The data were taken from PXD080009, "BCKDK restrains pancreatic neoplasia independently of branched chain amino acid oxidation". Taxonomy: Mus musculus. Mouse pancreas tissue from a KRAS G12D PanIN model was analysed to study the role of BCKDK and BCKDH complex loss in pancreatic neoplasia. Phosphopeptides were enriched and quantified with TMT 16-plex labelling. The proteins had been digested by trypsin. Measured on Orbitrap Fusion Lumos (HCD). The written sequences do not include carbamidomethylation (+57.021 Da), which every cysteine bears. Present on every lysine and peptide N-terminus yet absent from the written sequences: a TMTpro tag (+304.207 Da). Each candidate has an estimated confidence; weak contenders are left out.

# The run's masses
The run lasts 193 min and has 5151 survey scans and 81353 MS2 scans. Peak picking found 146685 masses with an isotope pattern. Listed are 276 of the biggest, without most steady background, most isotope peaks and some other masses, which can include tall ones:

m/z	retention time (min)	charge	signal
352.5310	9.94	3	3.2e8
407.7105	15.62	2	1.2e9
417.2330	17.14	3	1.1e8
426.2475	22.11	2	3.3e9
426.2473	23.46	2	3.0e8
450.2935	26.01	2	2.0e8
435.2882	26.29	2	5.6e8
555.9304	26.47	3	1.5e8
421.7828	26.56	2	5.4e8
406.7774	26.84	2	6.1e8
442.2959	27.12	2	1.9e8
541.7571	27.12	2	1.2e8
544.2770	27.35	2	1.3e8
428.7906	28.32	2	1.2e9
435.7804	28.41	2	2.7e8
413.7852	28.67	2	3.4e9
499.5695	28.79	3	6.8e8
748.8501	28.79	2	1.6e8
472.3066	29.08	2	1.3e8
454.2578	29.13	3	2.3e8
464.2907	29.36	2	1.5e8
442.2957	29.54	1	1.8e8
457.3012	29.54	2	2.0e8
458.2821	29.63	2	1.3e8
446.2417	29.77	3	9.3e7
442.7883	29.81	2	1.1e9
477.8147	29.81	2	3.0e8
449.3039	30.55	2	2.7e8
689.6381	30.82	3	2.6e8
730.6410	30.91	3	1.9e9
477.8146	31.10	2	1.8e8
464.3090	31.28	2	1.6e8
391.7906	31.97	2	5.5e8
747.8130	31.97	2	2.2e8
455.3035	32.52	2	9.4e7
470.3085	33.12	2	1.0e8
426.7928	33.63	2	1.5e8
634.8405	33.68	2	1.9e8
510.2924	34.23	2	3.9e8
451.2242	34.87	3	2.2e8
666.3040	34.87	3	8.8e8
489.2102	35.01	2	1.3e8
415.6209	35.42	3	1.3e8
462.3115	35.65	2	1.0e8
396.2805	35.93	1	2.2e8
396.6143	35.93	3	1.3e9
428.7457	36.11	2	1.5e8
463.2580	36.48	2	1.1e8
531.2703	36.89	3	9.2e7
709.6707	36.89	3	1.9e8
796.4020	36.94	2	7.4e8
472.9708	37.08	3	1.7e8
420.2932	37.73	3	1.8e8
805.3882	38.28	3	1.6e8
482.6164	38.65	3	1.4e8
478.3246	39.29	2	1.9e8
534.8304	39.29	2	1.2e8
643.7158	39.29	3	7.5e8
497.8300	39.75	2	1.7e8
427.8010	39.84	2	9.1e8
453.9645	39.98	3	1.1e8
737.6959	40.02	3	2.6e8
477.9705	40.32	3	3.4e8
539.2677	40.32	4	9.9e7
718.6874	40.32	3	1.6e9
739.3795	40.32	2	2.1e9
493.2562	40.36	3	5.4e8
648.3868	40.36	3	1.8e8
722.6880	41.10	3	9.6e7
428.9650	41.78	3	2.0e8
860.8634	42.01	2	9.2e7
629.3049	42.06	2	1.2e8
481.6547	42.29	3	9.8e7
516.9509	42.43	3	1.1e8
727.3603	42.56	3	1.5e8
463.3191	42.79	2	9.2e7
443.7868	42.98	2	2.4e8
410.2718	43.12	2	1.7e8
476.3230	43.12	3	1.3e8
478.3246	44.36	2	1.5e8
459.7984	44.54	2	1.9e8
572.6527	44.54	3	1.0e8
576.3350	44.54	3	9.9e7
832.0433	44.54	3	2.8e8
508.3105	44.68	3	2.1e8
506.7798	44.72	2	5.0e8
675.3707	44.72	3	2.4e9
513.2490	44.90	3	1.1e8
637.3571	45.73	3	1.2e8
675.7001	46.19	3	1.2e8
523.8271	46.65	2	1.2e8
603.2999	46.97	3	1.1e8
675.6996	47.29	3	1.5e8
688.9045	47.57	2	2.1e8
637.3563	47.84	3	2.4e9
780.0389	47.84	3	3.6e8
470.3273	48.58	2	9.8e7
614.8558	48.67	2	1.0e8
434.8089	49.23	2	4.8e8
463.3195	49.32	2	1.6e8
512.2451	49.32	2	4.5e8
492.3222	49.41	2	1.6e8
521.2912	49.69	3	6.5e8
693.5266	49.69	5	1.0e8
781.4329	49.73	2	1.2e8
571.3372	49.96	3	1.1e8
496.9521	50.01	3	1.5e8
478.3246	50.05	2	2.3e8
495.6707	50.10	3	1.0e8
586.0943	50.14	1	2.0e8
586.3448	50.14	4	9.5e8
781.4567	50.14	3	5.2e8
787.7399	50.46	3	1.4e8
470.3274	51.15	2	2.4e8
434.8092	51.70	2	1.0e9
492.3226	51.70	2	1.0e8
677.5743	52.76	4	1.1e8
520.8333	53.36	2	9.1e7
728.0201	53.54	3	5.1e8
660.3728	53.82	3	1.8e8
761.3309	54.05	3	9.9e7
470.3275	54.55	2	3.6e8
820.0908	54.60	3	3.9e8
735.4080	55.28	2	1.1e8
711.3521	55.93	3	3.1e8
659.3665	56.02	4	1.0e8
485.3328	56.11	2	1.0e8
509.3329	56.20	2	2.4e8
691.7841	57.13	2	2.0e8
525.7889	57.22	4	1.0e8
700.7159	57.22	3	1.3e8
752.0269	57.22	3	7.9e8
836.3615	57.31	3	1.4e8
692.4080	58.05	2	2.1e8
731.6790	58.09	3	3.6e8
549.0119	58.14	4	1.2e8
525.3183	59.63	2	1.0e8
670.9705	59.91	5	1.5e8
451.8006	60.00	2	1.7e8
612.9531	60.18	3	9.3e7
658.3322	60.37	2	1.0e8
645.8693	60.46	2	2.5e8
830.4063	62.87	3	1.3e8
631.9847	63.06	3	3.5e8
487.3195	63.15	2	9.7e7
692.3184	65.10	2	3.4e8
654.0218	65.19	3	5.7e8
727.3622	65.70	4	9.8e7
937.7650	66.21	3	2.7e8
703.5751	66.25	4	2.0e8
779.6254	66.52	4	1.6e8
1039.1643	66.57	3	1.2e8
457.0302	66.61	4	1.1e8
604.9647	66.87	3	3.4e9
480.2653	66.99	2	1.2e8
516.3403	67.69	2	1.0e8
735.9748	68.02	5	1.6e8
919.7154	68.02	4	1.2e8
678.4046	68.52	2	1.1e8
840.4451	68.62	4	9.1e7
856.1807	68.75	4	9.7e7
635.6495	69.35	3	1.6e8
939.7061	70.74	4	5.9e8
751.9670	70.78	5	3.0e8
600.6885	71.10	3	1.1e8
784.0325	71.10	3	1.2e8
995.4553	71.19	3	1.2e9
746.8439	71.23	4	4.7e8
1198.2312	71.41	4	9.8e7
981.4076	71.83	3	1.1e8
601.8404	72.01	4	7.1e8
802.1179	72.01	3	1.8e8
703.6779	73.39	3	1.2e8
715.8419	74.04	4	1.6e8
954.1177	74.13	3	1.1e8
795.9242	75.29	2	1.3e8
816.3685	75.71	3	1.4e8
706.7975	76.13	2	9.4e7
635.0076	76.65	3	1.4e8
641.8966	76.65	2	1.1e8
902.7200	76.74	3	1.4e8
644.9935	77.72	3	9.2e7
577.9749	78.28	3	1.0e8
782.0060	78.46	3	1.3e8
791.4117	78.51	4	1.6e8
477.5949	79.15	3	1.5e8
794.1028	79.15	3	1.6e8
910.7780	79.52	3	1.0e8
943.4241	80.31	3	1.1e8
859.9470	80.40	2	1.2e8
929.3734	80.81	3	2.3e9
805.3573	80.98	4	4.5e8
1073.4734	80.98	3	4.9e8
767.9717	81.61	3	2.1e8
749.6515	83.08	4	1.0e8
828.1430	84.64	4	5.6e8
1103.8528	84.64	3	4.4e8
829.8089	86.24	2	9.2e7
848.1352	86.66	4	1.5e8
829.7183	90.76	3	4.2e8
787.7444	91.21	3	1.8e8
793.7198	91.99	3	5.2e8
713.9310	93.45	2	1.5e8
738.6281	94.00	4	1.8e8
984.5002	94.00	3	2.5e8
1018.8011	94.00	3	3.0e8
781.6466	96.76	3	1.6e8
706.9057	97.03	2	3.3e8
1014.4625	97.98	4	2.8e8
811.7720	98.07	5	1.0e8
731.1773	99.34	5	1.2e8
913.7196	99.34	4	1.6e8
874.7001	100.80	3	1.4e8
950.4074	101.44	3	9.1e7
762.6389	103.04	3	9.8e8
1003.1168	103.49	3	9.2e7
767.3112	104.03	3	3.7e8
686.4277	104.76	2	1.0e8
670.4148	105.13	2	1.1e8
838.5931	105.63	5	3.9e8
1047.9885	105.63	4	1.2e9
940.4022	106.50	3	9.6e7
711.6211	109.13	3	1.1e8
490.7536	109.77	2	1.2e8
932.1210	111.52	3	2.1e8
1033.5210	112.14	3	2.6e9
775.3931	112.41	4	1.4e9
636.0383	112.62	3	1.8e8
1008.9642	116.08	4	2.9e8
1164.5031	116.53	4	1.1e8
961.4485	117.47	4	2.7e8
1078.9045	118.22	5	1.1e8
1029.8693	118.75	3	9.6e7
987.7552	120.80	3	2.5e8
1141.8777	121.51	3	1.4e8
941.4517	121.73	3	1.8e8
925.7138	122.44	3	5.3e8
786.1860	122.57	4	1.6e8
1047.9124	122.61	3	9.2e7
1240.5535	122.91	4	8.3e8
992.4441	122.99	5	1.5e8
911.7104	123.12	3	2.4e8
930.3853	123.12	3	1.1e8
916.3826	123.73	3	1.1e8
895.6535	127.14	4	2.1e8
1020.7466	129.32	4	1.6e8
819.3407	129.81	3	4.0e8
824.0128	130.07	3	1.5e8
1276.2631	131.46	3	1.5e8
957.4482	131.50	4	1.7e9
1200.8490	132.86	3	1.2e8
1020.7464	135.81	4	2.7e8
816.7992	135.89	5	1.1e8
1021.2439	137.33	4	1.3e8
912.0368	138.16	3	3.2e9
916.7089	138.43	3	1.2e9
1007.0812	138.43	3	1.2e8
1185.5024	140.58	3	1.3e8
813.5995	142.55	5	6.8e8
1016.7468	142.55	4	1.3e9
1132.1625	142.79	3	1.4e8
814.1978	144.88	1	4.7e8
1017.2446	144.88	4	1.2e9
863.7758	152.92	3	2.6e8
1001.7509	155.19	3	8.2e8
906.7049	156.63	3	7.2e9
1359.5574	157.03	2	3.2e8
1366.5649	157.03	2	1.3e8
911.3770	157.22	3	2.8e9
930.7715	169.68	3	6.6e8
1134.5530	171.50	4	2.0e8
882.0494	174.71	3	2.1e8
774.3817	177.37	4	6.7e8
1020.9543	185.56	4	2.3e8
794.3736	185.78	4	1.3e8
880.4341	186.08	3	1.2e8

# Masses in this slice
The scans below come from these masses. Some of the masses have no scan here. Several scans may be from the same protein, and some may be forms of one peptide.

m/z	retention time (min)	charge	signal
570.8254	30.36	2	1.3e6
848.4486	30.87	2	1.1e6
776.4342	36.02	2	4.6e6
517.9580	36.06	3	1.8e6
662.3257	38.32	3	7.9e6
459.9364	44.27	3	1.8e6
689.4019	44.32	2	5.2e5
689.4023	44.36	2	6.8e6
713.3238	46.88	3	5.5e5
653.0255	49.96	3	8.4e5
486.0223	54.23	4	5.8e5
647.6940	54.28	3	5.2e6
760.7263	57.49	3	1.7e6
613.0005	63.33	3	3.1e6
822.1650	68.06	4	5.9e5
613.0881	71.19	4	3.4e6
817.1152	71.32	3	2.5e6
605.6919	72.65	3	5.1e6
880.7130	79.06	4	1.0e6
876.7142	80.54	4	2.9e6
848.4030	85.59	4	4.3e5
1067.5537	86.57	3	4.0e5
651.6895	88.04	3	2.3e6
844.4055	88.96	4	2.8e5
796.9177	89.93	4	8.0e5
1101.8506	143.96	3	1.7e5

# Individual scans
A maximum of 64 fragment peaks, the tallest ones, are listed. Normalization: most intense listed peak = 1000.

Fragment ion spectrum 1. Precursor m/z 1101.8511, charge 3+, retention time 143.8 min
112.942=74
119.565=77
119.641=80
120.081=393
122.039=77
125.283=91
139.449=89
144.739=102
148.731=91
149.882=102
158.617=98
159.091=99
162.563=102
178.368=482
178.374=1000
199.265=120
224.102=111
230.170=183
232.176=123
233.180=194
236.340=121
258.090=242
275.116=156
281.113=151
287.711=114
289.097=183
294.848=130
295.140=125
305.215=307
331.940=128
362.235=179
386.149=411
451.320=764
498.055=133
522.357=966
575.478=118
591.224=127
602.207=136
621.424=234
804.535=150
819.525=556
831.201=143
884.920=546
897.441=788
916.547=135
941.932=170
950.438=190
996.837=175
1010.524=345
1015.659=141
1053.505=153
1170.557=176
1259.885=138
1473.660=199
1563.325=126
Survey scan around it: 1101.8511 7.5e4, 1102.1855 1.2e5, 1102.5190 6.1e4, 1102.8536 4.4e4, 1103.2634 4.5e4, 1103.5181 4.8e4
Likeliest peptide: GFWSDICSTDSPCQMQLS(ph)PTVAK
How sure: 85%
Alternative assignments: none of these (15%)
Protein: Transcription regulator protein BACH1 (Bach1, P97302)
Fragment ions: 120.081 (Imm-F), 159.091 (Imm-W), 305.215 (tag ion), 362.235 (b1), 386.149 (int(PCQ)), 451.320 (y1), 522.357 (y2), 621.424 (y3), 819.525 (y5), 897.441 (b5), 1010.524 (b6), 1170.557 (b7), 1473.660 (b10)

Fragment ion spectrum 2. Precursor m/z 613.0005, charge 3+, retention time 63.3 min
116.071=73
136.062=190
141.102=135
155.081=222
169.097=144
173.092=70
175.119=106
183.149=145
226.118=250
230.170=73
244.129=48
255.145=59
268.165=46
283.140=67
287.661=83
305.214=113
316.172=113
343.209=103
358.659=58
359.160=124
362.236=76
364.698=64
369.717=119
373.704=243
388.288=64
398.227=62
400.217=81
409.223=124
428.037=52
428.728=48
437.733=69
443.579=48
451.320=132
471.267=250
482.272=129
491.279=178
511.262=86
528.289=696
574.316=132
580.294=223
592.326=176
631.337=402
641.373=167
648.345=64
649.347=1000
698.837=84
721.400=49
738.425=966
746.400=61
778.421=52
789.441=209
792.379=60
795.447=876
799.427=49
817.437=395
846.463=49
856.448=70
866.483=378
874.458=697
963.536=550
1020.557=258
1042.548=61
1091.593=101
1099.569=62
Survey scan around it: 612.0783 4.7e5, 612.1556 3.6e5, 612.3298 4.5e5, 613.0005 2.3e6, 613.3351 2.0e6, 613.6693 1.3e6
Likeliest peptide: GETGPAGPAGPIGPAGAR
How sure: 99%
Protein: Collagen alpha-1(I) chain (Col1a1, P11087)
Fragment ions: 141.102 (int(PA-CO)), 155.081 (int(GP)), 169.097 (int(PA)), 175.119 (y1), 226.118 (int(GPA)), 268.165 (int(GPI)), 283.140 (int(GPAG)), 305.214 (tag ion), 362.236 (b1), 369.717 (y8++), 398.227 (y9++), 471.267 (y5), 482.272 (y11++), 491.279 (b2), 511.262 (y6-NH3), 528.289 (y6), 574.316 (b3-H2O), 592.326 (b3), 631.337 (b4-H2O), 641.373 (y7), 649.347 (b4), 721.400 (y8-NH3), 738.425 (y8), 746.400 (b5), 778.421 (y9-NH3), 789.441 (a6), 795.447 (y9), 799.427 (b6-H2O), 817.437 (b6), 846.463 (a7), 856.448 (b7-H2O), 866.483 (y10), 874.458 (b7), 963.536 (y11), 1020.557 (y12), 1042.548 (b9), 1091.593 (y13), 1099.569 (b10)

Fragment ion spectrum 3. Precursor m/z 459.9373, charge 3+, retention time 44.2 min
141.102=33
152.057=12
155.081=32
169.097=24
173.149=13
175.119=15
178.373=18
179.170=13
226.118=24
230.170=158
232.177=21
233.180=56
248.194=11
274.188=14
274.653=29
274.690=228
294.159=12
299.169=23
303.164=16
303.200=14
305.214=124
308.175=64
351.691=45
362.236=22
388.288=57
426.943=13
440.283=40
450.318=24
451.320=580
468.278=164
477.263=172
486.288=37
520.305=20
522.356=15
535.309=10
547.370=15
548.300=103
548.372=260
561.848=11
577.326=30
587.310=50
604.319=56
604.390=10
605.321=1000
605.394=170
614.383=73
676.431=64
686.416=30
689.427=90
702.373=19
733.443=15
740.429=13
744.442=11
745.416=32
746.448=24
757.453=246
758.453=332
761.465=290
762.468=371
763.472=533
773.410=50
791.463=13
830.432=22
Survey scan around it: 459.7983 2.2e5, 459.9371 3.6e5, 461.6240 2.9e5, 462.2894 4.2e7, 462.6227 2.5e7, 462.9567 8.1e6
Likeliest peptide: GDAGPAGPK
How sure: 99%
Protein: Collagen alpha-1(I) chain (Col1a1, P11087)
Fragment ions: 141.102 (int(PA-CO)), 155.081 (int(GP)), 169.097 (int(PA)), 226.118 (int(AGP)), 274.690 (y2++), 303.200 (y3++), 305.214 (tag ion), 362.236 (b1), 451.320 (y1), 477.263 (b2), 520.305 (a3), 548.300 (b3), 548.372 (y2), 577.326 (a4), 587.310 (b4-H2O), 605.321 (b4), 605.394 (y3), 676.431 (y4), 702.373 (b5), 745.416 (a6), 773.410 (b6), 830.432 (b7)

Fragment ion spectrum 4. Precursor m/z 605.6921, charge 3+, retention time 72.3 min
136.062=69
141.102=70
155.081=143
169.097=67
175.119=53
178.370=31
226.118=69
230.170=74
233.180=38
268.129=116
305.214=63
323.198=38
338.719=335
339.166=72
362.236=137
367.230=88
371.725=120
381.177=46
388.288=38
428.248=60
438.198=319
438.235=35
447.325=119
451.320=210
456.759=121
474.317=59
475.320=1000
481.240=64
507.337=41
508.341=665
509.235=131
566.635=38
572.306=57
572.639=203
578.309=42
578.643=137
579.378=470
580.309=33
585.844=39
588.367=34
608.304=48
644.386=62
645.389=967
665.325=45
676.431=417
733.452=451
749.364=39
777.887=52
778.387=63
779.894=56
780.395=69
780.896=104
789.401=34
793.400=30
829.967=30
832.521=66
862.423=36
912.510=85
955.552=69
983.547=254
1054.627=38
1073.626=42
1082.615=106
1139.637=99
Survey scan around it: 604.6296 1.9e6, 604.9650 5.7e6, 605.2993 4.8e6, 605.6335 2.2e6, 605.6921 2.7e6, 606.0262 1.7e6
Likeliest peptide: GLP(ox)GPP(ox)GAVGPAGK
How sure: 75%
Alternative assignments: none of these (25%)
Protein: Collagen alpha-1(I) chain (Col1a1, P11087), if the peptide is right
Fragment ions: 141.102 (int(PA-CO)), 155.081 (int(GP)), 169.097 (int(PA)), 226.118 (int(GPA)), 268.129 (int(P(ox)GP)), 305.214 (tag ion), 338.719 (y4++), 339.166 (int(PP(ox)GA)), 362.236 (b1), 367.230 (y5++), 381.177 (int(P(ox)GPP(ox))), 438.198 (int(P(ox)GPP(ox)G)), 438.235 (int(PP(ox)GAV)), 447.325 (a2), 451.320 (y1), 475.320 (b2), 508.341 (y2), 509.235 (int(P(ox)GPP(ox)GA)), 579.378 (y3), 585.844 (y10++), 588.367 (b3), 645.389 (b4), 676.431 (y4), 733.452 (y5), 832.521 (y6), 912.510 (b7), 955.552 (a8), 983.547 (b8), 1054.627 (a9), 1073.626 (y9), 1082.615 (b9), 1139.637 (b10)

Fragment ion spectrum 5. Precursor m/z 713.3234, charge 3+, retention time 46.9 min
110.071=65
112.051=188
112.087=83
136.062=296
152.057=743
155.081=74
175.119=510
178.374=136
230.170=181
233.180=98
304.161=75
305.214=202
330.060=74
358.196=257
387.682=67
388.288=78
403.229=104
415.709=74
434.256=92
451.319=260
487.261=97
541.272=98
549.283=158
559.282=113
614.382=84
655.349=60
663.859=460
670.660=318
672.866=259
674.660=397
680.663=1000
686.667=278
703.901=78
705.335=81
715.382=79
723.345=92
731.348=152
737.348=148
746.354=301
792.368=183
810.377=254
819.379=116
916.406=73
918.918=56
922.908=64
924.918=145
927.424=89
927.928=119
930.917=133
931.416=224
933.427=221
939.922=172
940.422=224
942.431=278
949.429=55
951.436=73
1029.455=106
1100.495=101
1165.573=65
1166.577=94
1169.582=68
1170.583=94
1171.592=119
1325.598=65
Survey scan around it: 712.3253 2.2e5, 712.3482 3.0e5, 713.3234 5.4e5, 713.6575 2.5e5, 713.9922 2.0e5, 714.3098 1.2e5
Likeliest peptide: EDSSSLASEDRSS(ph)VER
How sure: 60%
Alternative assignments: EDSSSLASEDRS(ph)SVER (35%)
Positional isomers that this scan does not fully resolve.
Protein: Transcription regulator protein BACH1 (Bach1, P97302)
Fragment ions (top candidate): 112.087 (Imm-R-NH3), 175.119 (y1), 304.161 (y2), 305.214 (tag ion), 358.196 (y6-H3PO4++), 403.229 (y3), 415.709 (y7-H3PO4++), 434.256 (b1), 549.283 (b2), 559.282 (y5-H3PO4), 680.663 (p-H3PO4+++), 705.335 (b4-H2O), 715.382 (y6-H3PO4), 723.345 (b4), 746.354 (y14-H3PO4++), 792.368 (b5-H2O), 810.377 (b5), 819.379 (b13-H3PO4++), 1325.598 (b10)

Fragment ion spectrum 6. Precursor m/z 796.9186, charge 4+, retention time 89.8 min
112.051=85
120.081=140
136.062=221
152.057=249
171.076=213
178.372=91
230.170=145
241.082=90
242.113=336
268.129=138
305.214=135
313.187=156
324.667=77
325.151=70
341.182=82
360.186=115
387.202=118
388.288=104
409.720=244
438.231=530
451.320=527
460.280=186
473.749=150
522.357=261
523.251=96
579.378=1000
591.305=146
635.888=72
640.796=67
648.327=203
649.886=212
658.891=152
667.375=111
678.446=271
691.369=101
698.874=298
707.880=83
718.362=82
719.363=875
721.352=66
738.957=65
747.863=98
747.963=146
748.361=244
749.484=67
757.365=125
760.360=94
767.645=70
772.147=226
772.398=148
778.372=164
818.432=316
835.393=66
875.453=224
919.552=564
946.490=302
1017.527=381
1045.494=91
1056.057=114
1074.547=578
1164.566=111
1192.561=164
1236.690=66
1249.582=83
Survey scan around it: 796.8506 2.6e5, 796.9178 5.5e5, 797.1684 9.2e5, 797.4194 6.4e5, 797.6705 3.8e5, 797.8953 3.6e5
Likeliest peptide: GNDGAVGAAGPP(ox)GPTGPTGPP(ox)GFP(ox)GAVGAK
How sure: 55%
Alternative assignments: none of these (45%)
Protein: Collagen alpha-1(I) chain (Col1a1, P11087), if the peptide is right
Fragment ions: 120.081 (Imm-F), 171.076 (int(P(ox)G)), 242.113 (int(P(ox)GA)), 268.129 (int(GPP(ox))), 305.214 (tag ion), 325.151 (int(GPP(ox)G)), 341.182 (int(P(ox)GAV)), 451.320 (y1), 460.280 (y7++), 522.357 (y2), 523.251 (int(PP(ox)GPTG)), 579.378 (y3), 591.305 (b3), 648.327 (b4), 667.375 (y11++), 678.446 (y4), 691.369 (a5), 719.363 (b5), 749.484 (y5), 818.432 (b6), 875.453 (b7), 919.552 (y7), 946.490 (b8), 1017.527 (b9), 1056.057 (y20++), 1074.547 (b10), 1236.690 (y10)

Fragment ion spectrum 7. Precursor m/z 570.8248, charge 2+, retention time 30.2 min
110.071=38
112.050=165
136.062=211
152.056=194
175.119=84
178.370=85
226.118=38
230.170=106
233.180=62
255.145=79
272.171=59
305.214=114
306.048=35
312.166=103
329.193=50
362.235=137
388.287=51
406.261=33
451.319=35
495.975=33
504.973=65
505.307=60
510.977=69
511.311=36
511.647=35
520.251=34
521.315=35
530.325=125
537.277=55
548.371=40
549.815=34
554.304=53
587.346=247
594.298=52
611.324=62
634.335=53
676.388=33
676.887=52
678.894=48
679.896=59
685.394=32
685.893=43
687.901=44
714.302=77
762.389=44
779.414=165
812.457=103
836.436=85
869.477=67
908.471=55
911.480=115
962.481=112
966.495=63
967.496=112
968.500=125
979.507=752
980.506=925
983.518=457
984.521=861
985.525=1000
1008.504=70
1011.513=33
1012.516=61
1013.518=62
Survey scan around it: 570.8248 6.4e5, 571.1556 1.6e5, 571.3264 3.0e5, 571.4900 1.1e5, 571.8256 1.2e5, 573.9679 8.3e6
Likeliest peptide: GPAGPQGPR
How sure: 80%
Alternative assignments: GAPGPQGPR (20%)
Another sequence also explains some of the peaks.
Protein: Collagen alpha-1(I) chain (Col1a1, P11087), if the peptide is right
Fragment ions (top candidate): 175.119 (y1), 255.145 (y2-NH3), 272.171 (y2), 305.214 (tag ion), 312.166 (y3-NH3), 329.193 (y3), 362.235 (b1), 530.325 (b3), 537.277 (y5-NH3), 554.304 (y5), 587.346 (b4), 594.298 (y6-NH3), 611.324 (y6), 762.389 (y8-NH3), 779.414 (y8), 812.457 (b6), 869.477 (b7)

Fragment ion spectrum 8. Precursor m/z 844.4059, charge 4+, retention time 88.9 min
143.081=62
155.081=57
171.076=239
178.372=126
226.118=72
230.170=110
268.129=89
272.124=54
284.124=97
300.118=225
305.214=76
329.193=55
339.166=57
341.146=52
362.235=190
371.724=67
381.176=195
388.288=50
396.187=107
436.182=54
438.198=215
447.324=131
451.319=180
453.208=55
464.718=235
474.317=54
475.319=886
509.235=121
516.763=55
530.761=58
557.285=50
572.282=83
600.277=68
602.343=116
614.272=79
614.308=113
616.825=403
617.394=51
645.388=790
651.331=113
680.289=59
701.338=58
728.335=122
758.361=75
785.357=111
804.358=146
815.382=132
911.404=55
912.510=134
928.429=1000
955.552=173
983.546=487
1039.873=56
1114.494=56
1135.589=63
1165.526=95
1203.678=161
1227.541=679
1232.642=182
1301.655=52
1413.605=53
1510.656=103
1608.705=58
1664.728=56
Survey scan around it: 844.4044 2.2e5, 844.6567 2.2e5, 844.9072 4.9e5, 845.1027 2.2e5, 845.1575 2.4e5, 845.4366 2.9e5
Likeliest peptide: GLP(ox)GPP(ox)GAP(ox)GPQGFQGPPGEP(ox)GEP(ox)GGSGPMGPR
How sure: 70%
Alternative assignments: none of these (30%)
Protein: Collagen alpha-1(I) chain (Col1a1, P11087), if the peptide is right
Fragment ions: 143.081 (int(P(ox)G-CO)), 155.081 (int(GP)), 171.076 (int(P(ox)G)), 226.118 (int(PQ)), 268.129 (int(P(ox)GP)), 284.124 (int(PGE)), 300.118 (int(GEP(ox))), 305.214 (tag ion), 329.193 (y3), 339.166 (int(PP(ox)GA)), 362.235 (b1), 381.176 (int(P(ox)GPP(ox))), 396.187 (int(P(ox)GPQ)), 438.198 (int(P(ox)GPP(ox)G)), 447.324 (a2), 453.208 (int(P(ox)GPQG)), 464.718 (y10++), 475.319 (b2), 509.235 (int(P(ox)GPP(ox)GA)), 557.285 (y5), 600.277 (int(P(ox)GPQGF)), 614.272 (y13++), 614.308 (y6), 617.394 (a4), 645.388 (b4), 701.338 (y7), 758.361 (y8), 804.358 (y17++), 815.382 (y9), 911.404 (y10-NH3), 912.510 (b7), 928.429 (y10), 955.552 (a8), 983.546 (b8), 1114.494 (y12), 1227.541 (y13), 1413.605 (y15), 1510.656 (y16), 1664.728 (y18)

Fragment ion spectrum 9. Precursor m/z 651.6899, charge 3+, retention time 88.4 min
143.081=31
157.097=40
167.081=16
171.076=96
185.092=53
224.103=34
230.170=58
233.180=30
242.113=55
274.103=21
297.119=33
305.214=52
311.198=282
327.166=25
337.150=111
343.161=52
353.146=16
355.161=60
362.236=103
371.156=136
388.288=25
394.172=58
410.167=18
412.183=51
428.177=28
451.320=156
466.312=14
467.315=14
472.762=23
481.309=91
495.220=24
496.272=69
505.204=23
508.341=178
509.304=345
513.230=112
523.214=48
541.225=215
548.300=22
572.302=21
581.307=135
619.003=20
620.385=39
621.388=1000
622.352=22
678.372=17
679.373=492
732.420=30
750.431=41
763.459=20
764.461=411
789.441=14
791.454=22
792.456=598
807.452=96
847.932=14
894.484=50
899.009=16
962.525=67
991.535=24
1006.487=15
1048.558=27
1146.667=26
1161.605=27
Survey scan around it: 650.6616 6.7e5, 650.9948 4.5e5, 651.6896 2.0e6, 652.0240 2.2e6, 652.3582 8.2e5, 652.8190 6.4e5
Likeliest peptide: GFP(ox)GLP(ox)GPSGEP(ox)GK
How sure: 90%
Protein: Collagen alpha-1(I) chain (Col1a1, P11087) (or a close relative)
Fragment ions: 143.081 (int(P(ox)G-CO)), 157.097 (int(PS-CO)), 167.081 (int(PS-H2O)), 171.076 (int(P(ox)G)), 185.092 (int(PS)), 224.103 (int(GPS-H2O)), 242.113 (int(GPS)), 274.103 (int(SGE)), 305.214 (tag ion), 311.198 (y3++), 355.161 (int(P(ox)GPS)), 362.236 (b1), 371.156 (int(PSGE)), 412.183 (int(P(ox)GPSG)), 451.320 (y1), 481.309 (a2), 496.272 (y7++), 508.341 (y2), 509.304 (b2), 541.225 (int(P(ox)GPSGE)), 572.302 (y9-H2O++), 581.307 (y9++), 621.388 (y3), 622.352 (b3), 679.373 (b4), 732.420 (y4-H2O), 750.431 (y4), 764.461 (a5), 789.441 (y5-H2O), 792.456 (b5), 807.452 (y5), 894.484 (y6), 962.525 (b7), 991.535 (y7), 1048.558 (y8), 1161.605 (y9)

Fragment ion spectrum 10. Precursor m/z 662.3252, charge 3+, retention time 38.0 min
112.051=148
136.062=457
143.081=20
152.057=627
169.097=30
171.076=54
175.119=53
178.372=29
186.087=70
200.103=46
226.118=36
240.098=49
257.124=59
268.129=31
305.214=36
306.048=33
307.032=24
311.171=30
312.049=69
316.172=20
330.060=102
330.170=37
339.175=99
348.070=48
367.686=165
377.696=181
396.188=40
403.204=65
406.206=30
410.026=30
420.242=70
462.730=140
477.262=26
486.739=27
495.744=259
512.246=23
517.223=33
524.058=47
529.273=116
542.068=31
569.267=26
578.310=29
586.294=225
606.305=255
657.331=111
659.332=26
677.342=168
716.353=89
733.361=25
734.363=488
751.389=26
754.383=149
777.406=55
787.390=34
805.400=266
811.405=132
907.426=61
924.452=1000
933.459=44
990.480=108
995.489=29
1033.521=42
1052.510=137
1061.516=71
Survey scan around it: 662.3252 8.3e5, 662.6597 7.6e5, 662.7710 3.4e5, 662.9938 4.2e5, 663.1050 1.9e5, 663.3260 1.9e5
Likeliest peptide: DGEAGAQGAP(ox)GPAGPAGER
How sure: 90%
Protein: Collagen alpha-1(I) chain (Col1a1, P11087)
Fragment ions: 143.081 (int(P(ox)G-CO)), 169.097 (int(PA)), 171.076 (int(P(ox)G)), 175.119 (y1), 186.087 (int(QG)), 200.103 (int(AQ)), 226.118 (int(GPA)), 257.124 (int(GAQ)), 268.129 (int(P(ox)GP)), 305.214 (tag ion), 377.696 (y8++), 396.188 (int(P(ox)GPAG)), 406.206 (y9++), 420.242 (b1), 462.730 (y10++), 477.262 (b2), 512.246 (y5-NH3), 529.273 (y5), 569.267 (y6-NH3), 578.310 (a3), 586.294 (y6), 606.305 (b3), 657.331 (y7), 659.332 (b4-H2O), 677.342 (b4), 716.353 (b5-H2O), 734.363 (b5), 754.383 (y8), 777.406 (a6), 787.390 (b6-H2O), 805.400 (b6), 811.405 (y9), 907.426 (y10-NH3), 924.452 (y10), 933.459 (b7), 990.480 (b8), 995.489 (y11), 1033.521 (a9), 1052.510 (y12), 1061.516 (b9)

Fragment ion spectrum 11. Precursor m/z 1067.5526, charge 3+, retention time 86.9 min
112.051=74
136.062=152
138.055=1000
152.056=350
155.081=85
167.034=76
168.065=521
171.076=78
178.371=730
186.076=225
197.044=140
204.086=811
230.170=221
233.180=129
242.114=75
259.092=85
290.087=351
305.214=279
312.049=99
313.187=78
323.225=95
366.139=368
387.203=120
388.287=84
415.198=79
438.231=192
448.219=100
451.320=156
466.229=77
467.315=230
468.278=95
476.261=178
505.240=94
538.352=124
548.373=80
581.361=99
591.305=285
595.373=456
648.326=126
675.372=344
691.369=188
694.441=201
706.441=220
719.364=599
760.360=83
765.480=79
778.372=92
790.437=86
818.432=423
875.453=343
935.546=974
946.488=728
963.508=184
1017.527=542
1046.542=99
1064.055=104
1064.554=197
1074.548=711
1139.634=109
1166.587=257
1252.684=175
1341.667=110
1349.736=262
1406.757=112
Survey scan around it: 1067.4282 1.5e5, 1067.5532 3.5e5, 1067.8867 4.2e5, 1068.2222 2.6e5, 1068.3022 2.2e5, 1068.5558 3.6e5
Likeliest peptide: no peptide assigned

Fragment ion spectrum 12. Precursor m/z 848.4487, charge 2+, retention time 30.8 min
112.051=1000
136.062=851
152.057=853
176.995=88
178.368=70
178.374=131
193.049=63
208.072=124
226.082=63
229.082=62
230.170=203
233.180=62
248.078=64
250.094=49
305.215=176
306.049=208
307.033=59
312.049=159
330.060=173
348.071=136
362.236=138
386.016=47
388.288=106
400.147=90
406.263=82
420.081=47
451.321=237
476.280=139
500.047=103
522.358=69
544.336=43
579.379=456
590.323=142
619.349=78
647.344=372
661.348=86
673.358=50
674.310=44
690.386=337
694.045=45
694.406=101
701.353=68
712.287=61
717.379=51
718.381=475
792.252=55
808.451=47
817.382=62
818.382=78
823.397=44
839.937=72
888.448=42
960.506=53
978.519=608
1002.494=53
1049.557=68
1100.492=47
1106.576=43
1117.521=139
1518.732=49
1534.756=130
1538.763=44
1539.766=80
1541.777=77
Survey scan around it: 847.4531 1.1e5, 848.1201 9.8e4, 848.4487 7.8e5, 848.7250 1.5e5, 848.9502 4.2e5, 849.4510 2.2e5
Likeliest peptide: GNNGAP(ox)GNDGAK
How sure: 75%
Alternative assignments: none of these (25%)
Protein: Collagen alpha-1(I) chain (Col1a1, P11087), if the peptide is right
Fragment ions: 305.215 (tag ion), 362.236 (b1), 400.147 (int(P(ox)GND)), 451.321 (y1), 476.280 (b2), 522.358 (y2), 579.379 (y3), 590.323 (b3), 619.349 (a4), 647.344 (b4), 690.386 (a5), 694.406 (y4), 701.353 (b5-NH3), 718.381 (b5), 808.451 (y5), 839.937 (p-NH3++), 888.448 (b7), 960.506 (y7-H2O), 978.519 (y7), 1002.494 (b8), 1049.557 (y8), 1100.492 (b9-NH3), 1106.576 (y9), 1117.521 (b9)

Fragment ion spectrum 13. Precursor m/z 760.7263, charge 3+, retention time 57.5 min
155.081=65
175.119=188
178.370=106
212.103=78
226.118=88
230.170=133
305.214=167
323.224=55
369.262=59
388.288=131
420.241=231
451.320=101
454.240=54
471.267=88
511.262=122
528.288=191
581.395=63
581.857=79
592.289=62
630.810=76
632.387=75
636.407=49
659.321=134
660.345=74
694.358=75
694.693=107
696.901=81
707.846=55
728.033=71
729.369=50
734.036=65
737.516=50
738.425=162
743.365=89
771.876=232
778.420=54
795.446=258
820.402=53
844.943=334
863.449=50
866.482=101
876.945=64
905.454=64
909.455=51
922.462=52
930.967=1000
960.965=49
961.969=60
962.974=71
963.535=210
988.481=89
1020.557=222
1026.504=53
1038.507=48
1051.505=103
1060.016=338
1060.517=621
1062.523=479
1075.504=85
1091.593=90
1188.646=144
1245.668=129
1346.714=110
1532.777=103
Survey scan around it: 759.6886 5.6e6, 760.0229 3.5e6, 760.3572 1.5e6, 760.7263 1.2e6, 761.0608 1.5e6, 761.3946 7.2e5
Compared with scan 2, the neutral mass is about 443.18 Da heavier. Shared peaks include scan 2's y5, y6, y8, y9, y10, y11, y12 and y13.
Likeliest peptide: N(deam)GDRGETGPAGPAGPIGPAGAR
How sure: 99%
Protein: Collagen alpha-1(I) chain (Col1a1, P11087)
Fragment ions: 155.081 (int(GP)), 175.119 (y1), 226.118 (int(GPA)), 305.214 (tag ion), 420.241 (b1), 454.240 (y5-NH3), 471.267 (y5), 511.262 (y6-NH3), 528.288 (y6), 592.289 (b3), 630.810 (b10++), 659.321 (b11++), 707.846 (b12++), 738.425 (y8), 743.365 (b13++), 771.876 (b14++), 778.420 (y9-NH3), 795.446 (y9), 820.402 (b15++), 844.943 (y19++), 866.482 (y10), 876.945 (b16++), 905.454 (b17++), 922.462 (y21-NH3++), 930.967 (y21++), 963.535 (y11), 1020.557 (y12), 1075.504 (b8-NH3), 1091.593 (y13), 1188.646 (y14), 1245.668 (y15), 1346.714 (y16), 1532.777 (y18)

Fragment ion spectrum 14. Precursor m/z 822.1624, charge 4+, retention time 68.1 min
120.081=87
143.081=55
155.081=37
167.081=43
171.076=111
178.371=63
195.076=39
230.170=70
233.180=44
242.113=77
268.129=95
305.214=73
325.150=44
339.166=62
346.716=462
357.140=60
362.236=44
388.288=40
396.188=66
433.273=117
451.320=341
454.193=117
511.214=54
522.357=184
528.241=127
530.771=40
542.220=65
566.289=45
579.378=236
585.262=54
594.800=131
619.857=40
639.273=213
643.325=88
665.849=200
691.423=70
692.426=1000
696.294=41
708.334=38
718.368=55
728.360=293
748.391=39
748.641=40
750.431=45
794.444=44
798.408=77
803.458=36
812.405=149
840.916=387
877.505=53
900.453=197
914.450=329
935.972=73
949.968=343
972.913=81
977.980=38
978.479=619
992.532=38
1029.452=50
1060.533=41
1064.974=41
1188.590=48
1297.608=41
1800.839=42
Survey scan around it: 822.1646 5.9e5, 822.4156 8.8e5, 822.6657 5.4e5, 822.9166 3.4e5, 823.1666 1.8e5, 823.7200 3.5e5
Likeliest peptide: GAP(ox)GDRGEAGPP(ox)GPAGFAGPP(ox)GADGQP(ox)GAK
How sure: 65%
Alternative assignments: none of these (35%)
Protein: Collagen alpha-1(I) chain (Col1a1, P11087), if the peptide is right
Fragment ions: 120.081 (Imm-F), 143.081 (int(P(ox)G-CO)), 155.081 (int(GP)), 171.076 (int(P(ox)G)), 242.113 (int(QP(ox))), 268.129 (int(GPP(ox))), 305.214 (tag ion), 325.150 (int(GPP(ox)G)), 339.166 (int(AGPP(ox))), 346.716 (y4++), 357.140 (int(AP(ox)GD)), 362.236 (b1), 396.188 (int(P(ox)GPAG)), 433.273 (b2), 451.320 (y1), 454.193 (int(PP(ox)GAD)), 511.214 (int(PP(ox)GADG)), 522.357 (y2), 530.771 (b8++), 542.220 (int(P(ox)GADGQ)), 566.289 (b9++), 579.378 (y3), 594.800 (b10++), 643.325 (b11++), 665.849 (y11++), 692.426 (y4), 718.368 (b5), 728.360 (b13++), 803.458 (y5-NH3), 812.405 (b15++), 840.916 (b16++), 877.505 (y6), 914.450 (b17++), 935.972 (y18-NH3++), 949.968 (b18++), 978.479 (b19++), 992.532 (y7), 1060.533 (b8), 1188.590 (b10), 1297.608 (b26++)

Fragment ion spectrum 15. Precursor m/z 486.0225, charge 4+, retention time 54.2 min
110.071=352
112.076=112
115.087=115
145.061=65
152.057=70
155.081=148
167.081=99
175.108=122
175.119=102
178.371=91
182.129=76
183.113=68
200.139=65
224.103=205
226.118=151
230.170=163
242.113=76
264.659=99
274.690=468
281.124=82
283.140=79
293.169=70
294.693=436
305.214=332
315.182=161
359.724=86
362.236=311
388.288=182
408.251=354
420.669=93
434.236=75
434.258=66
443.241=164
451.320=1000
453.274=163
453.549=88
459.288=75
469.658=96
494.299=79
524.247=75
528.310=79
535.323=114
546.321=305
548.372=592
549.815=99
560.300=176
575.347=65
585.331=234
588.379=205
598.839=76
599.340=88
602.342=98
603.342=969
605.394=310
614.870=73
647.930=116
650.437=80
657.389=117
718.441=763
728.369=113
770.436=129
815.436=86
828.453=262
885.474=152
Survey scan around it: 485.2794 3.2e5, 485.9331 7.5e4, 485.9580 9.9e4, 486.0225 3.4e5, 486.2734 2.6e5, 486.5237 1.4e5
Likeliest peptide: GPSGPQGPSGPP(ox)GPK
How sure: 90%
Protein: Collagen alpha-1(I) chain (Col1a1, P11087)
Fragment ions: 145.061 (int(SG)), 155.081 (int(GP)), 224.103 (int(PSG-H2O)), 226.118 (int(PQ)), 242.113 (int(PSG)), 274.690 (y2++), 283.140 (int(GPQ)), 305.214 (tag ion), 359.724 (y4++), 362.236 (b1), 408.251 (y5++), 451.320 (y1), 459.288 (b2), 524.247 (int(PSGPQG)), 528.310 (b3-H2O), 546.321 (b3), 548.372 (y2), 575.347 (a4), 585.331 (b4-H2O), 603.342 (b4), 605.394 (y3), 718.441 (y4), 828.453 (b6), 885.474 (b7)

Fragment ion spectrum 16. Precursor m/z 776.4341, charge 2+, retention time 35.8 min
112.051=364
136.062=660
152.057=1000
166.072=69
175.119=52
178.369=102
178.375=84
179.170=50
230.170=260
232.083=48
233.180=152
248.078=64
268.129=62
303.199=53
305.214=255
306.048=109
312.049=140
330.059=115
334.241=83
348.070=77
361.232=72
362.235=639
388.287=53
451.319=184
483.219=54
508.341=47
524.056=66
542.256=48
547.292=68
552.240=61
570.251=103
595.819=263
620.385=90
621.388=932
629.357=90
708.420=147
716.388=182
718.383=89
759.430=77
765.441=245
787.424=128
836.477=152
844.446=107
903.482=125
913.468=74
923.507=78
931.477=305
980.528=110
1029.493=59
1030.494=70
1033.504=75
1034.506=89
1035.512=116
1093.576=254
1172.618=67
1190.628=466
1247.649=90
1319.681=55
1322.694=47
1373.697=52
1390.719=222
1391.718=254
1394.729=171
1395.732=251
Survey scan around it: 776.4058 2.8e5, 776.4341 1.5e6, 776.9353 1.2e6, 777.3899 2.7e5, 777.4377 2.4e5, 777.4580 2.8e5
Likeliest peptide: GPP(ox)GSAGSP(ox)GK
How sure: 90%
Protein: Collagen alpha-1(I) chain (Col1a1, P11087)
Fragment ions: 268.129 (int(PP(ox)G)), 305.214 (tag ion), 334.241 (a1), 362.235 (b1), 451.319 (y1), 483.219 (int(PP(ox)GSAG)), 508.341 (y2), 547.292 (y9++), 595.819 (y10++), 621.388 (y3), 629.357 (b4), 708.420 (y4), 716.388 (b5), 759.430 (a6), 765.441 (y5), 787.424 (b6), 836.477 (y6), 844.446 (b7), 903.482 (a8), 913.468 (b8-H2O), 923.507 (y7), 931.477 (b8), 980.528 (y8), 1093.576 (y9), 1172.618 (y10-H2O), 1190.628 (y10)

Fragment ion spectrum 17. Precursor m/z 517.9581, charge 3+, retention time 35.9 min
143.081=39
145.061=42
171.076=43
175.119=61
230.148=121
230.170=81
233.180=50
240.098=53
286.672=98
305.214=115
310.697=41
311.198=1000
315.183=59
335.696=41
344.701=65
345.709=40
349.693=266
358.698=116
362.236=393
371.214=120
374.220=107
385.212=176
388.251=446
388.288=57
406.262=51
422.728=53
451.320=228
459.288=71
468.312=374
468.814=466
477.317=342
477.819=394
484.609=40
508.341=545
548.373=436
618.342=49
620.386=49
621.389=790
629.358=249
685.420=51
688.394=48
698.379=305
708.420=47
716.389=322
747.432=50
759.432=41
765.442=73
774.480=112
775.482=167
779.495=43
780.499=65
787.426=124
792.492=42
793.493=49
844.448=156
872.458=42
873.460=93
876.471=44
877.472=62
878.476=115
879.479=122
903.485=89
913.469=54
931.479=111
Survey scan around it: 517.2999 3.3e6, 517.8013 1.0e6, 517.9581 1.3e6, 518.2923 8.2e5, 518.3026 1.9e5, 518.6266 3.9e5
The same neutral mass as scan 16, at another charge and at about the same time. Recurring here: that scan's b6, b7, b8, y1, y2, y3, y4 and y5.
Likeliest peptide: GPP(ox)GSAGSP(ox)GK
How sure: 75%
Alternative assignments: none of these (25%)
Protein: Collagen alpha-1(I) chain (Col1a1, P11087), if the peptide is right
Fragment ions: 143.081 (int(P(ox)G-CO)), 145.061 (int(GS)), 171.076 (int(P(ox)G)), 305.214 (tag ion), 311.198 (y3++), 345.709 (y4-H2O++), 362.236 (b1), 374.220 (y5-H2O++), 451.320 (y1), 459.288 (b2), 508.341 (y2), 621.389 (y3), 629.358 (b4), 688.394 (a5), 698.379 (b5-H2O), 708.420 (y4), 716.389 (b5), 747.432 (y5-H2O), 759.432 (a6), 765.442 (y5), 787.426 (b6), 844.448 (b7), 903.485 (a8), 913.469 (b8-H2O), 931.479 (b8)

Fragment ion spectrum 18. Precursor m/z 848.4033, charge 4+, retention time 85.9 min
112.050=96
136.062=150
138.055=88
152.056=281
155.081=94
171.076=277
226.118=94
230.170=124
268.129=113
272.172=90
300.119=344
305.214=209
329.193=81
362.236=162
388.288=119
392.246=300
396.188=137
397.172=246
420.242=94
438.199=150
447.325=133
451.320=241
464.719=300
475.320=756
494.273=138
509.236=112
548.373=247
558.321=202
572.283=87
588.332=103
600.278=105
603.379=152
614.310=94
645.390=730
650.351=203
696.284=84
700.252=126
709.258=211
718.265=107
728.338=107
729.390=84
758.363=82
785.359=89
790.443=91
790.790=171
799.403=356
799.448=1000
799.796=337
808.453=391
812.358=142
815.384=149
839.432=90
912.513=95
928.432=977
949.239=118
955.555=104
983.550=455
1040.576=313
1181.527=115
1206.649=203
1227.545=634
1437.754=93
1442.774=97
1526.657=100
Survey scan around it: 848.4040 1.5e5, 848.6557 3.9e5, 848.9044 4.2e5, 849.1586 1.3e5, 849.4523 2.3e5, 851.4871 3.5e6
Likeliest peptide: GLP(ox)GPP(ox)GAP(ox)GPQGFQGPP(ox)GEP(ox)GEP(ox)GGSGPMGPR
How sure: 35%
Alternative assignments: none of these (65%)
Protein: Collagen alpha-1(I) chain (Col1a1, P11087), if the peptide is right
Fragment ions: 268.129 (int(P(ox)GP)), 272.172 (y2), 300.119 (int(P(ox)GE)), 305.214 (tag ion), 329.193 (y3), 362.236 (b1), 396.188 (int(P(ox)GPQ)), 397.172 (int(PP(ox)GE)), 438.199 (int(P(ox)GPP(ox)G)), 447.325 (a2), 464.719 (y10++), 475.320 (b2), 509.236 (int(P(ox)GPP(ox)GA)), 600.278 (int(P(ox)GPQGF)), 614.310 (y6), 645.390 (b4), 758.363 (y8), 812.358 (y17++), 815.384 (y9), 912.513 (b7), 928.432 (y10), 955.555 (a8), 983.550 (b8), 1227.545 (y13), 1526.657 (y16)

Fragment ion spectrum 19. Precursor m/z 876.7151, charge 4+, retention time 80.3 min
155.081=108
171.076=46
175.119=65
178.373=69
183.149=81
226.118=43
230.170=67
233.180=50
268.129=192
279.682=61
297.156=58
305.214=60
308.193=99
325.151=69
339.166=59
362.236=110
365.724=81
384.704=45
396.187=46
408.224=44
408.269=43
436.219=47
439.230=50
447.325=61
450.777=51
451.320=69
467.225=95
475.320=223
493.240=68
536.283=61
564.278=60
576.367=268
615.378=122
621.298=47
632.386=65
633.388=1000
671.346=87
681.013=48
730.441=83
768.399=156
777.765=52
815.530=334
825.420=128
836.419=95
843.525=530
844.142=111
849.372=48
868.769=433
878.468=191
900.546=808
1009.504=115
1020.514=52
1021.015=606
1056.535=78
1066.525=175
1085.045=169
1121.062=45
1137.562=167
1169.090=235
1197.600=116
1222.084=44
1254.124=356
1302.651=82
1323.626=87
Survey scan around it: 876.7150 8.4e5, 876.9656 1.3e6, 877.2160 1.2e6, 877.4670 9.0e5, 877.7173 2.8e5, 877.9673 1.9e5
Likeliest peptide: GLTGPIGPP(ox)GPAGAP(ox)GDKGEAGPSGPP(ox)GPTGAR
How sure: 65%
Alternative assignments: none of these (35%)
Protein: Collagen alpha-1(I) chain (Col1a1, P11087), if the peptide is right
Fragment ions: 155.081 (int(GP)), 171.076 (int(P(ox)G)), 175.119 (y1), 226.118 (int(GPA)), 268.129 (int(GPP(ox))), 297.156 (int(PAGA)), 305.214 (tag ion), 325.151 (int(GPP(ox)G)), 339.166 (int(P(ox)GPA)), 362.236 (b1), 384.704 (y8++), 396.187 (int(P(ox)GPAG)), 436.219 (int(PP(ox)GPA)), 447.325 (a2), 467.225 (int(P(ox)GPAGA)), 475.320 (b2), 493.240 (int(PP(ox)GPAG)), 576.367 (b3), 615.378 (b4-H2O), 633.388 (b4), 671.346 (y7), 681.013 (y19+++), 730.441 (b5), 768.399 (y8), 815.530 (a6), 825.420 (y9), 836.419 (y25+++), 843.525 (b6), 868.769 (y26+++), 878.468 (y16++), 900.546 (b7), 1009.504 (y11), 1021.015 (y19++), 1056.535 (y20++), 1066.525 (y12), 1085.045 (y21++), 1137.562 (y13), 1169.090 (y23++), 1197.600 (y24++), 1254.124 (y25++), 1302.651 (y26++), 1323.626 (y15)

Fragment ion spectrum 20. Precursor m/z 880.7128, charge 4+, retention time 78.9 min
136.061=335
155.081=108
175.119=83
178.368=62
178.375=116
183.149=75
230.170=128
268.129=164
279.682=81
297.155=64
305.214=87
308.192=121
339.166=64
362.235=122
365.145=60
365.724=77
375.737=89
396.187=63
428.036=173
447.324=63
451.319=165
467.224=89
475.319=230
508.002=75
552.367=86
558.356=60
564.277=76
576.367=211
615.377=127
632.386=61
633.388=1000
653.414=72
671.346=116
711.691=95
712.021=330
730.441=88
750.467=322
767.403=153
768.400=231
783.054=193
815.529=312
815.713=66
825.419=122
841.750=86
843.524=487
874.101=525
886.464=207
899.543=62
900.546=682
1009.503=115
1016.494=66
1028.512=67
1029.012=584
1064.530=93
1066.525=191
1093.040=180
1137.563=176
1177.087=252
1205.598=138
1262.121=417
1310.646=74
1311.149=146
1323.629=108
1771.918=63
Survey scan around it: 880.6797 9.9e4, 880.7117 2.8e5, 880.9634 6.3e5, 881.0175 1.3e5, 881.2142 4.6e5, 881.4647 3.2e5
Likeliest peptide: GLTGPIGPP(ox)GP(ox)AGAP(ox)GDKGEAGPSGPP(ox)GPTGAR
How sure: 55%
Alternative assignments: GLTGPIGPP(ox)GPAGAP(ox)GDKGEAGP(ox)SGPP(ox)GPTGAR (10%); none of these (35%)
Positional isomers that this scan does not fully resolve.
Protein: Collagen alpha-1(I) chain (Col1a1, P11087), if the peptide is right
Fragment ions (top candidate): 155.081 (int(GP)), 175.119 (y1), 268.129 (int(GPP(ox))), 305.214 (tag ion), 339.166 (int(PSGP)), 362.235 (b1), 447.324 (a2), 475.319 (b2), 558.356 (b3-H2O), 576.367 (b3), 615.377 (b4-H2O), 633.388 (b4), 671.346 (y7), 730.441 (b5), 768.400 (y8), 815.529 (a6), 825.419 (y9), 841.750 (y25+++), 843.524 (b6), 874.101 (y26+++), 900.546 (b7), 1009.503 (y11), 1066.525 (y12), 1137.563 (y13), 1177.087 (y23++), 1205.598 (y24++), 1262.121 (y25++), 1310.646 (y26++), 1311.149 (y26++ 13C), 1323.629 (y15)

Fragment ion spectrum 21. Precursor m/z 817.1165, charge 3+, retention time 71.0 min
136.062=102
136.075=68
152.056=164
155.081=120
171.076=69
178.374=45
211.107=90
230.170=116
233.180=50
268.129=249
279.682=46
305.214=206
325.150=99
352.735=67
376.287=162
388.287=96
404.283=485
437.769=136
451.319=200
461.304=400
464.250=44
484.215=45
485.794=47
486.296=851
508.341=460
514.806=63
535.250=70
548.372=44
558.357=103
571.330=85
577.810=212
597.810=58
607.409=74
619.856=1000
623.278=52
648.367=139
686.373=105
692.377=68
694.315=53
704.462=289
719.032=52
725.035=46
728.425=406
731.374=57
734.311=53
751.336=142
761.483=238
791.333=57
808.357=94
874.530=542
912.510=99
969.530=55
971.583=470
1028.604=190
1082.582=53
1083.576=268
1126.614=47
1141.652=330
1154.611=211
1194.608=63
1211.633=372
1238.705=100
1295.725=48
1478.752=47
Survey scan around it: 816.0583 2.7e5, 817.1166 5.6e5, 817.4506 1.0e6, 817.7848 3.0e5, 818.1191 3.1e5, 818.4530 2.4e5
Likeliest peptide: VGPP(ox)GPSGNAGPP(ox)GPP(ox)GPVGK
How sure: 75%
Alternative assignments: none of these (25%)
Protein: Collagen alpha-1(I) chain (Col1a1, P11087), if the peptide is right
Fragment ions: 155.081 (int(GP)), 171.076 (int(P(ox)G)), 211.107 (int(PP(ox))), 268.129 (int(GPP(ox))), 305.214 (tag ion), 325.150 (int(GPP(ox)G)), 352.735 (y4++), 376.287 (a1), 404.283 (b1), 437.769 (y6++), 451.319 (y1), 461.304 (b2), 464.250 (int(PP(ox)GPV)), 484.215 (int(PSGNAG)), 486.296 (y7++), 508.341 (y2), 514.806 (y8++), 535.250 (int(PP(ox)GPP(ox)G)), 558.357 (b3), 571.330 (y9++), 607.409 (y3), 619.856 (y10++), 648.367 (y11++), 704.462 (y4), 728.425 (b5), 761.483 (y5), 874.530 (y6), 912.510 (b7), 969.530 (b8), 971.583 (y7), 1028.604 (y8), 1083.576 (b9), 1126.614 (a10), 1141.652 (y9), 1154.611 (b10), 1194.608 (b11-NH3), 1211.633 (b11), 1238.705 (y10), 1295.725 (y11), 1478.752 (b14)

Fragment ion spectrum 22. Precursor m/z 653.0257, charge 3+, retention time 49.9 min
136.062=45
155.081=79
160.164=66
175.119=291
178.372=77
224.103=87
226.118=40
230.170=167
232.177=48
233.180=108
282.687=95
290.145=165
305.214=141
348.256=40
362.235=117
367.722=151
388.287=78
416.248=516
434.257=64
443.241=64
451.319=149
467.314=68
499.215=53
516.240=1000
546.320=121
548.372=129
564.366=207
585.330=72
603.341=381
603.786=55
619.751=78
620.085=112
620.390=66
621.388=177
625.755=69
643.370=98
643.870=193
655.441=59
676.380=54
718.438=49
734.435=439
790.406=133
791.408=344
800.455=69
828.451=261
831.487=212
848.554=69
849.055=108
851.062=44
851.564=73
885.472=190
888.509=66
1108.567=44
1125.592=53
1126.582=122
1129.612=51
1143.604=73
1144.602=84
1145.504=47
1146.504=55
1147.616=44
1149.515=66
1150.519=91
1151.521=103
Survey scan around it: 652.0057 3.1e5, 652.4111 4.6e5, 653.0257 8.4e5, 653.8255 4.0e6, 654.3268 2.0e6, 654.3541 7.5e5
Relative to scan 15, this peptide measures about 15.99 Da heavier. The peaks in common include that scan's b1, b3, b4, b6, b7 and y1. Moved by the same mass, divided by the ion's charge: scan 15's y2 to 564.366, y2++ to 282.687, y3 to 621.388, y4 to 734.435, y4++ to 367.722.
Likeliest peptide: GPSGPQGPSGPP(ox)GP(ox)K
How sure: 90%
Protein: Collagen alpha-1(I) chain (Col1a1, P11087)
Fragment ions: 282.687 (y2++), 305.214 (tag ion), 362.235 (b1), 367.722 (y4++), 416.248 (y5++), 451.319 (y1), 546.320 (b3), 564.366 (y2), 585.330 (b4-H2O), 603.341 (b4), 621.388 (y3), 734.435 (y4), 800.455 (a6), 828.451 (b6), 831.487 (y5), 885.472 (b7), 888.509 (y6), 1108.567 (b10-H2O), 1126.582 (b10), 1129.612 (y9)

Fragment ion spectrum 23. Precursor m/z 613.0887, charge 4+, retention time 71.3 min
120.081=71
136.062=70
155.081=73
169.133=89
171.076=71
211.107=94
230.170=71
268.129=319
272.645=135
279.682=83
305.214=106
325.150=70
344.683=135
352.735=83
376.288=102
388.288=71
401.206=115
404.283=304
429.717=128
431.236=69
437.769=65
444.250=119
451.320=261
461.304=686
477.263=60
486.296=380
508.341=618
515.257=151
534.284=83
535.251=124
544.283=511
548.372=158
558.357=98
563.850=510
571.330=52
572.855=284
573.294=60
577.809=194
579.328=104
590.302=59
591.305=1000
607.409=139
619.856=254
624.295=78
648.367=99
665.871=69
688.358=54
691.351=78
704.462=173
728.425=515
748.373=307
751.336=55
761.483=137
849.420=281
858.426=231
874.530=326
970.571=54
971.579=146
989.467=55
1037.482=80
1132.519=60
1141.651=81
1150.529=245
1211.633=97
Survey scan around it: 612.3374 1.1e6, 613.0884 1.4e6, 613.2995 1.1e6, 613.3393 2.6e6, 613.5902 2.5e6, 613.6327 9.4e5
Likeliest peptide: VGPP(ox)GPSGNAGPP(ox)GPP(ox)GPVGK
How sure: 75%
Alternative assignments: none of these (25%)
Protein: Collagen alpha-1(I) chain (Col1a1, P11087), if the peptide is right
Fragment ions: 155.081 (int(GP)), 171.076 (int(P(ox)G)), 211.107 (int(PP(ox))), 268.129 (int(GPP(ox))), 305.214 (tag ion), 325.150 (int(GPP(ox)G)), 352.735 (y4++), 376.288 (a1), 404.283 (b1), 437.769 (y6++), 451.320 (y1), 461.304 (b2), 486.296 (y7++), 508.341 (y2), 535.251 (int(PP(ox)GPP(ox)G)), 558.357 (b3), 571.330 (y9++), 607.409 (y3), 619.856 (y10++), 648.367 (y11++), 704.462 (y4), 728.425 (b5), 761.483 (y5), 874.530 (y6), 971.579 (y7), 1141.651 (y9), 1211.633 (b11)

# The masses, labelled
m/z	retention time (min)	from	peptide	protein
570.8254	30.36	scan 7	GPAGPQGPR (uncertain)	Col1a1, if the peptide is right
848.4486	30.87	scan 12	GNNGAP(ox)GNDGAK (uncertain)	Col1a1, if the peptide is right
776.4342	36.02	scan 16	GPP(ox)GSAGSP(ox)GK	Col1a1
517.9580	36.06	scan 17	GPP(ox)GSAGSP(ox)GK (uncertain)	Col1a1, if the peptide is right
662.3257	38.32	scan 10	DGEAGAQGAP(ox)GPAGPAGER	Col1a1
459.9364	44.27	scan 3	GDAGPAGPK	Col1a1
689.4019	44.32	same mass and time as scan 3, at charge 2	GDAGPAGPK	Col1a1
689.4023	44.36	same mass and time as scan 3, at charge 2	GDAGPAGPK	Col1a1
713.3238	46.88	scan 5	EDSSSLASEDRSS(ph)VER (site uncertain)	Bach1
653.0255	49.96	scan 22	GPSGPQGPSGPP(ox)GP(ox)K	Col1a1
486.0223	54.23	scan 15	GPSGPQGPSGPP(ox)GPK	Col1a1
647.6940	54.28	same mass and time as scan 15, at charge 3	GPSGPQGPSGPP(ox)GPK	Col1a1
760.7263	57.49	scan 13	N(deam)GDRGETGPAGPAGPIGPAGAR	Col1a1
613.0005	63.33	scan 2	GETGPAGPAGPIGPAGAR	Col1a1
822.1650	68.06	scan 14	GAP(ox)GDRGEAGPP(ox)GPAGFAGPP(ox)GADGQP(ox)GAK (uncertain)	Col1a1, if the peptide is right
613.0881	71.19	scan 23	VGPP(ox)GPSGNAGPP(ox)GPP(ox)GPVGK (uncertain)	Col1a1, if the peptide is right
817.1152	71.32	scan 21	VGPP(ox)GPSGNAGPP(ox)GPP(ox)GPVGK (uncertain)	Col1a1, if the peptide is right
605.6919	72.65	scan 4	GLP(ox)GPP(ox)GAVGPAGK (uncertain)	Col1a1, if the peptide is right
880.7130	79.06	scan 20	GLTGPIGPP(ox)GP(ox)AGAP(ox)GDKGEAGPSGPP(ox)GPTGAR (uncertain)	Col1a1, if the peptide is right
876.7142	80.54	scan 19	GLTGPIGPP(ox)GPAGAP(ox)GDKGEAGPSGPP(ox)GPTGAR (uncertain)	Col1a1, if the peptide is right
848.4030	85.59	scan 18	GLP(ox)GPP(ox)GAP(ox)GPQGFQGPP(ox)GEP(ox)GEP(ox)GGSGPMGPR (only a guess)	Col1a1, if the peptide is right
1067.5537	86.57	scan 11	no label	-
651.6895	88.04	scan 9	GFP(ox)GLP(ox)GPSGEP(ox)GK	Col1a1 (or a close relative)
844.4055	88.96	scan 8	GLP(ox)GPP(ox)GAP(ox)GPQGFQGPPGEP(ox)GEP(ox)GGSGPMGPR (uncertain)	Col1a1, if the peptide is right
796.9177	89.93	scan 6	GNDGAVGAAGPP(ox)GPTGPTGPP(ox)GFP(ox)GAVGAK (uncertain)	Col1a1, if the peptide is right
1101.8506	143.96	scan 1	GFWSDICSTDSPCQMQLS(ph)PTVAK	Bach1

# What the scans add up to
- Scans 1 and 5: 2 peptides of Transcription regulator protein BACH1 (Bach1, P97302). These scans cover residues 378-393 and 402-424 of its 739 residues.
- Scans 2, 3, 9, 10, 13, 15, 16 and 22: 7 peptides of Collagen alpha-1(I) chain (Col1a1, P11087). These scans cover residues 267-275, 405-419, 602-620, 960-973, 1052-1073 and 1131-1141 of its 1453 residues. 1 of the peptides could also come from a close relative. Scans 4, 6, 7, 8, 12, 14, 17, 18, 19, 20, 21 and 23 may belong here too.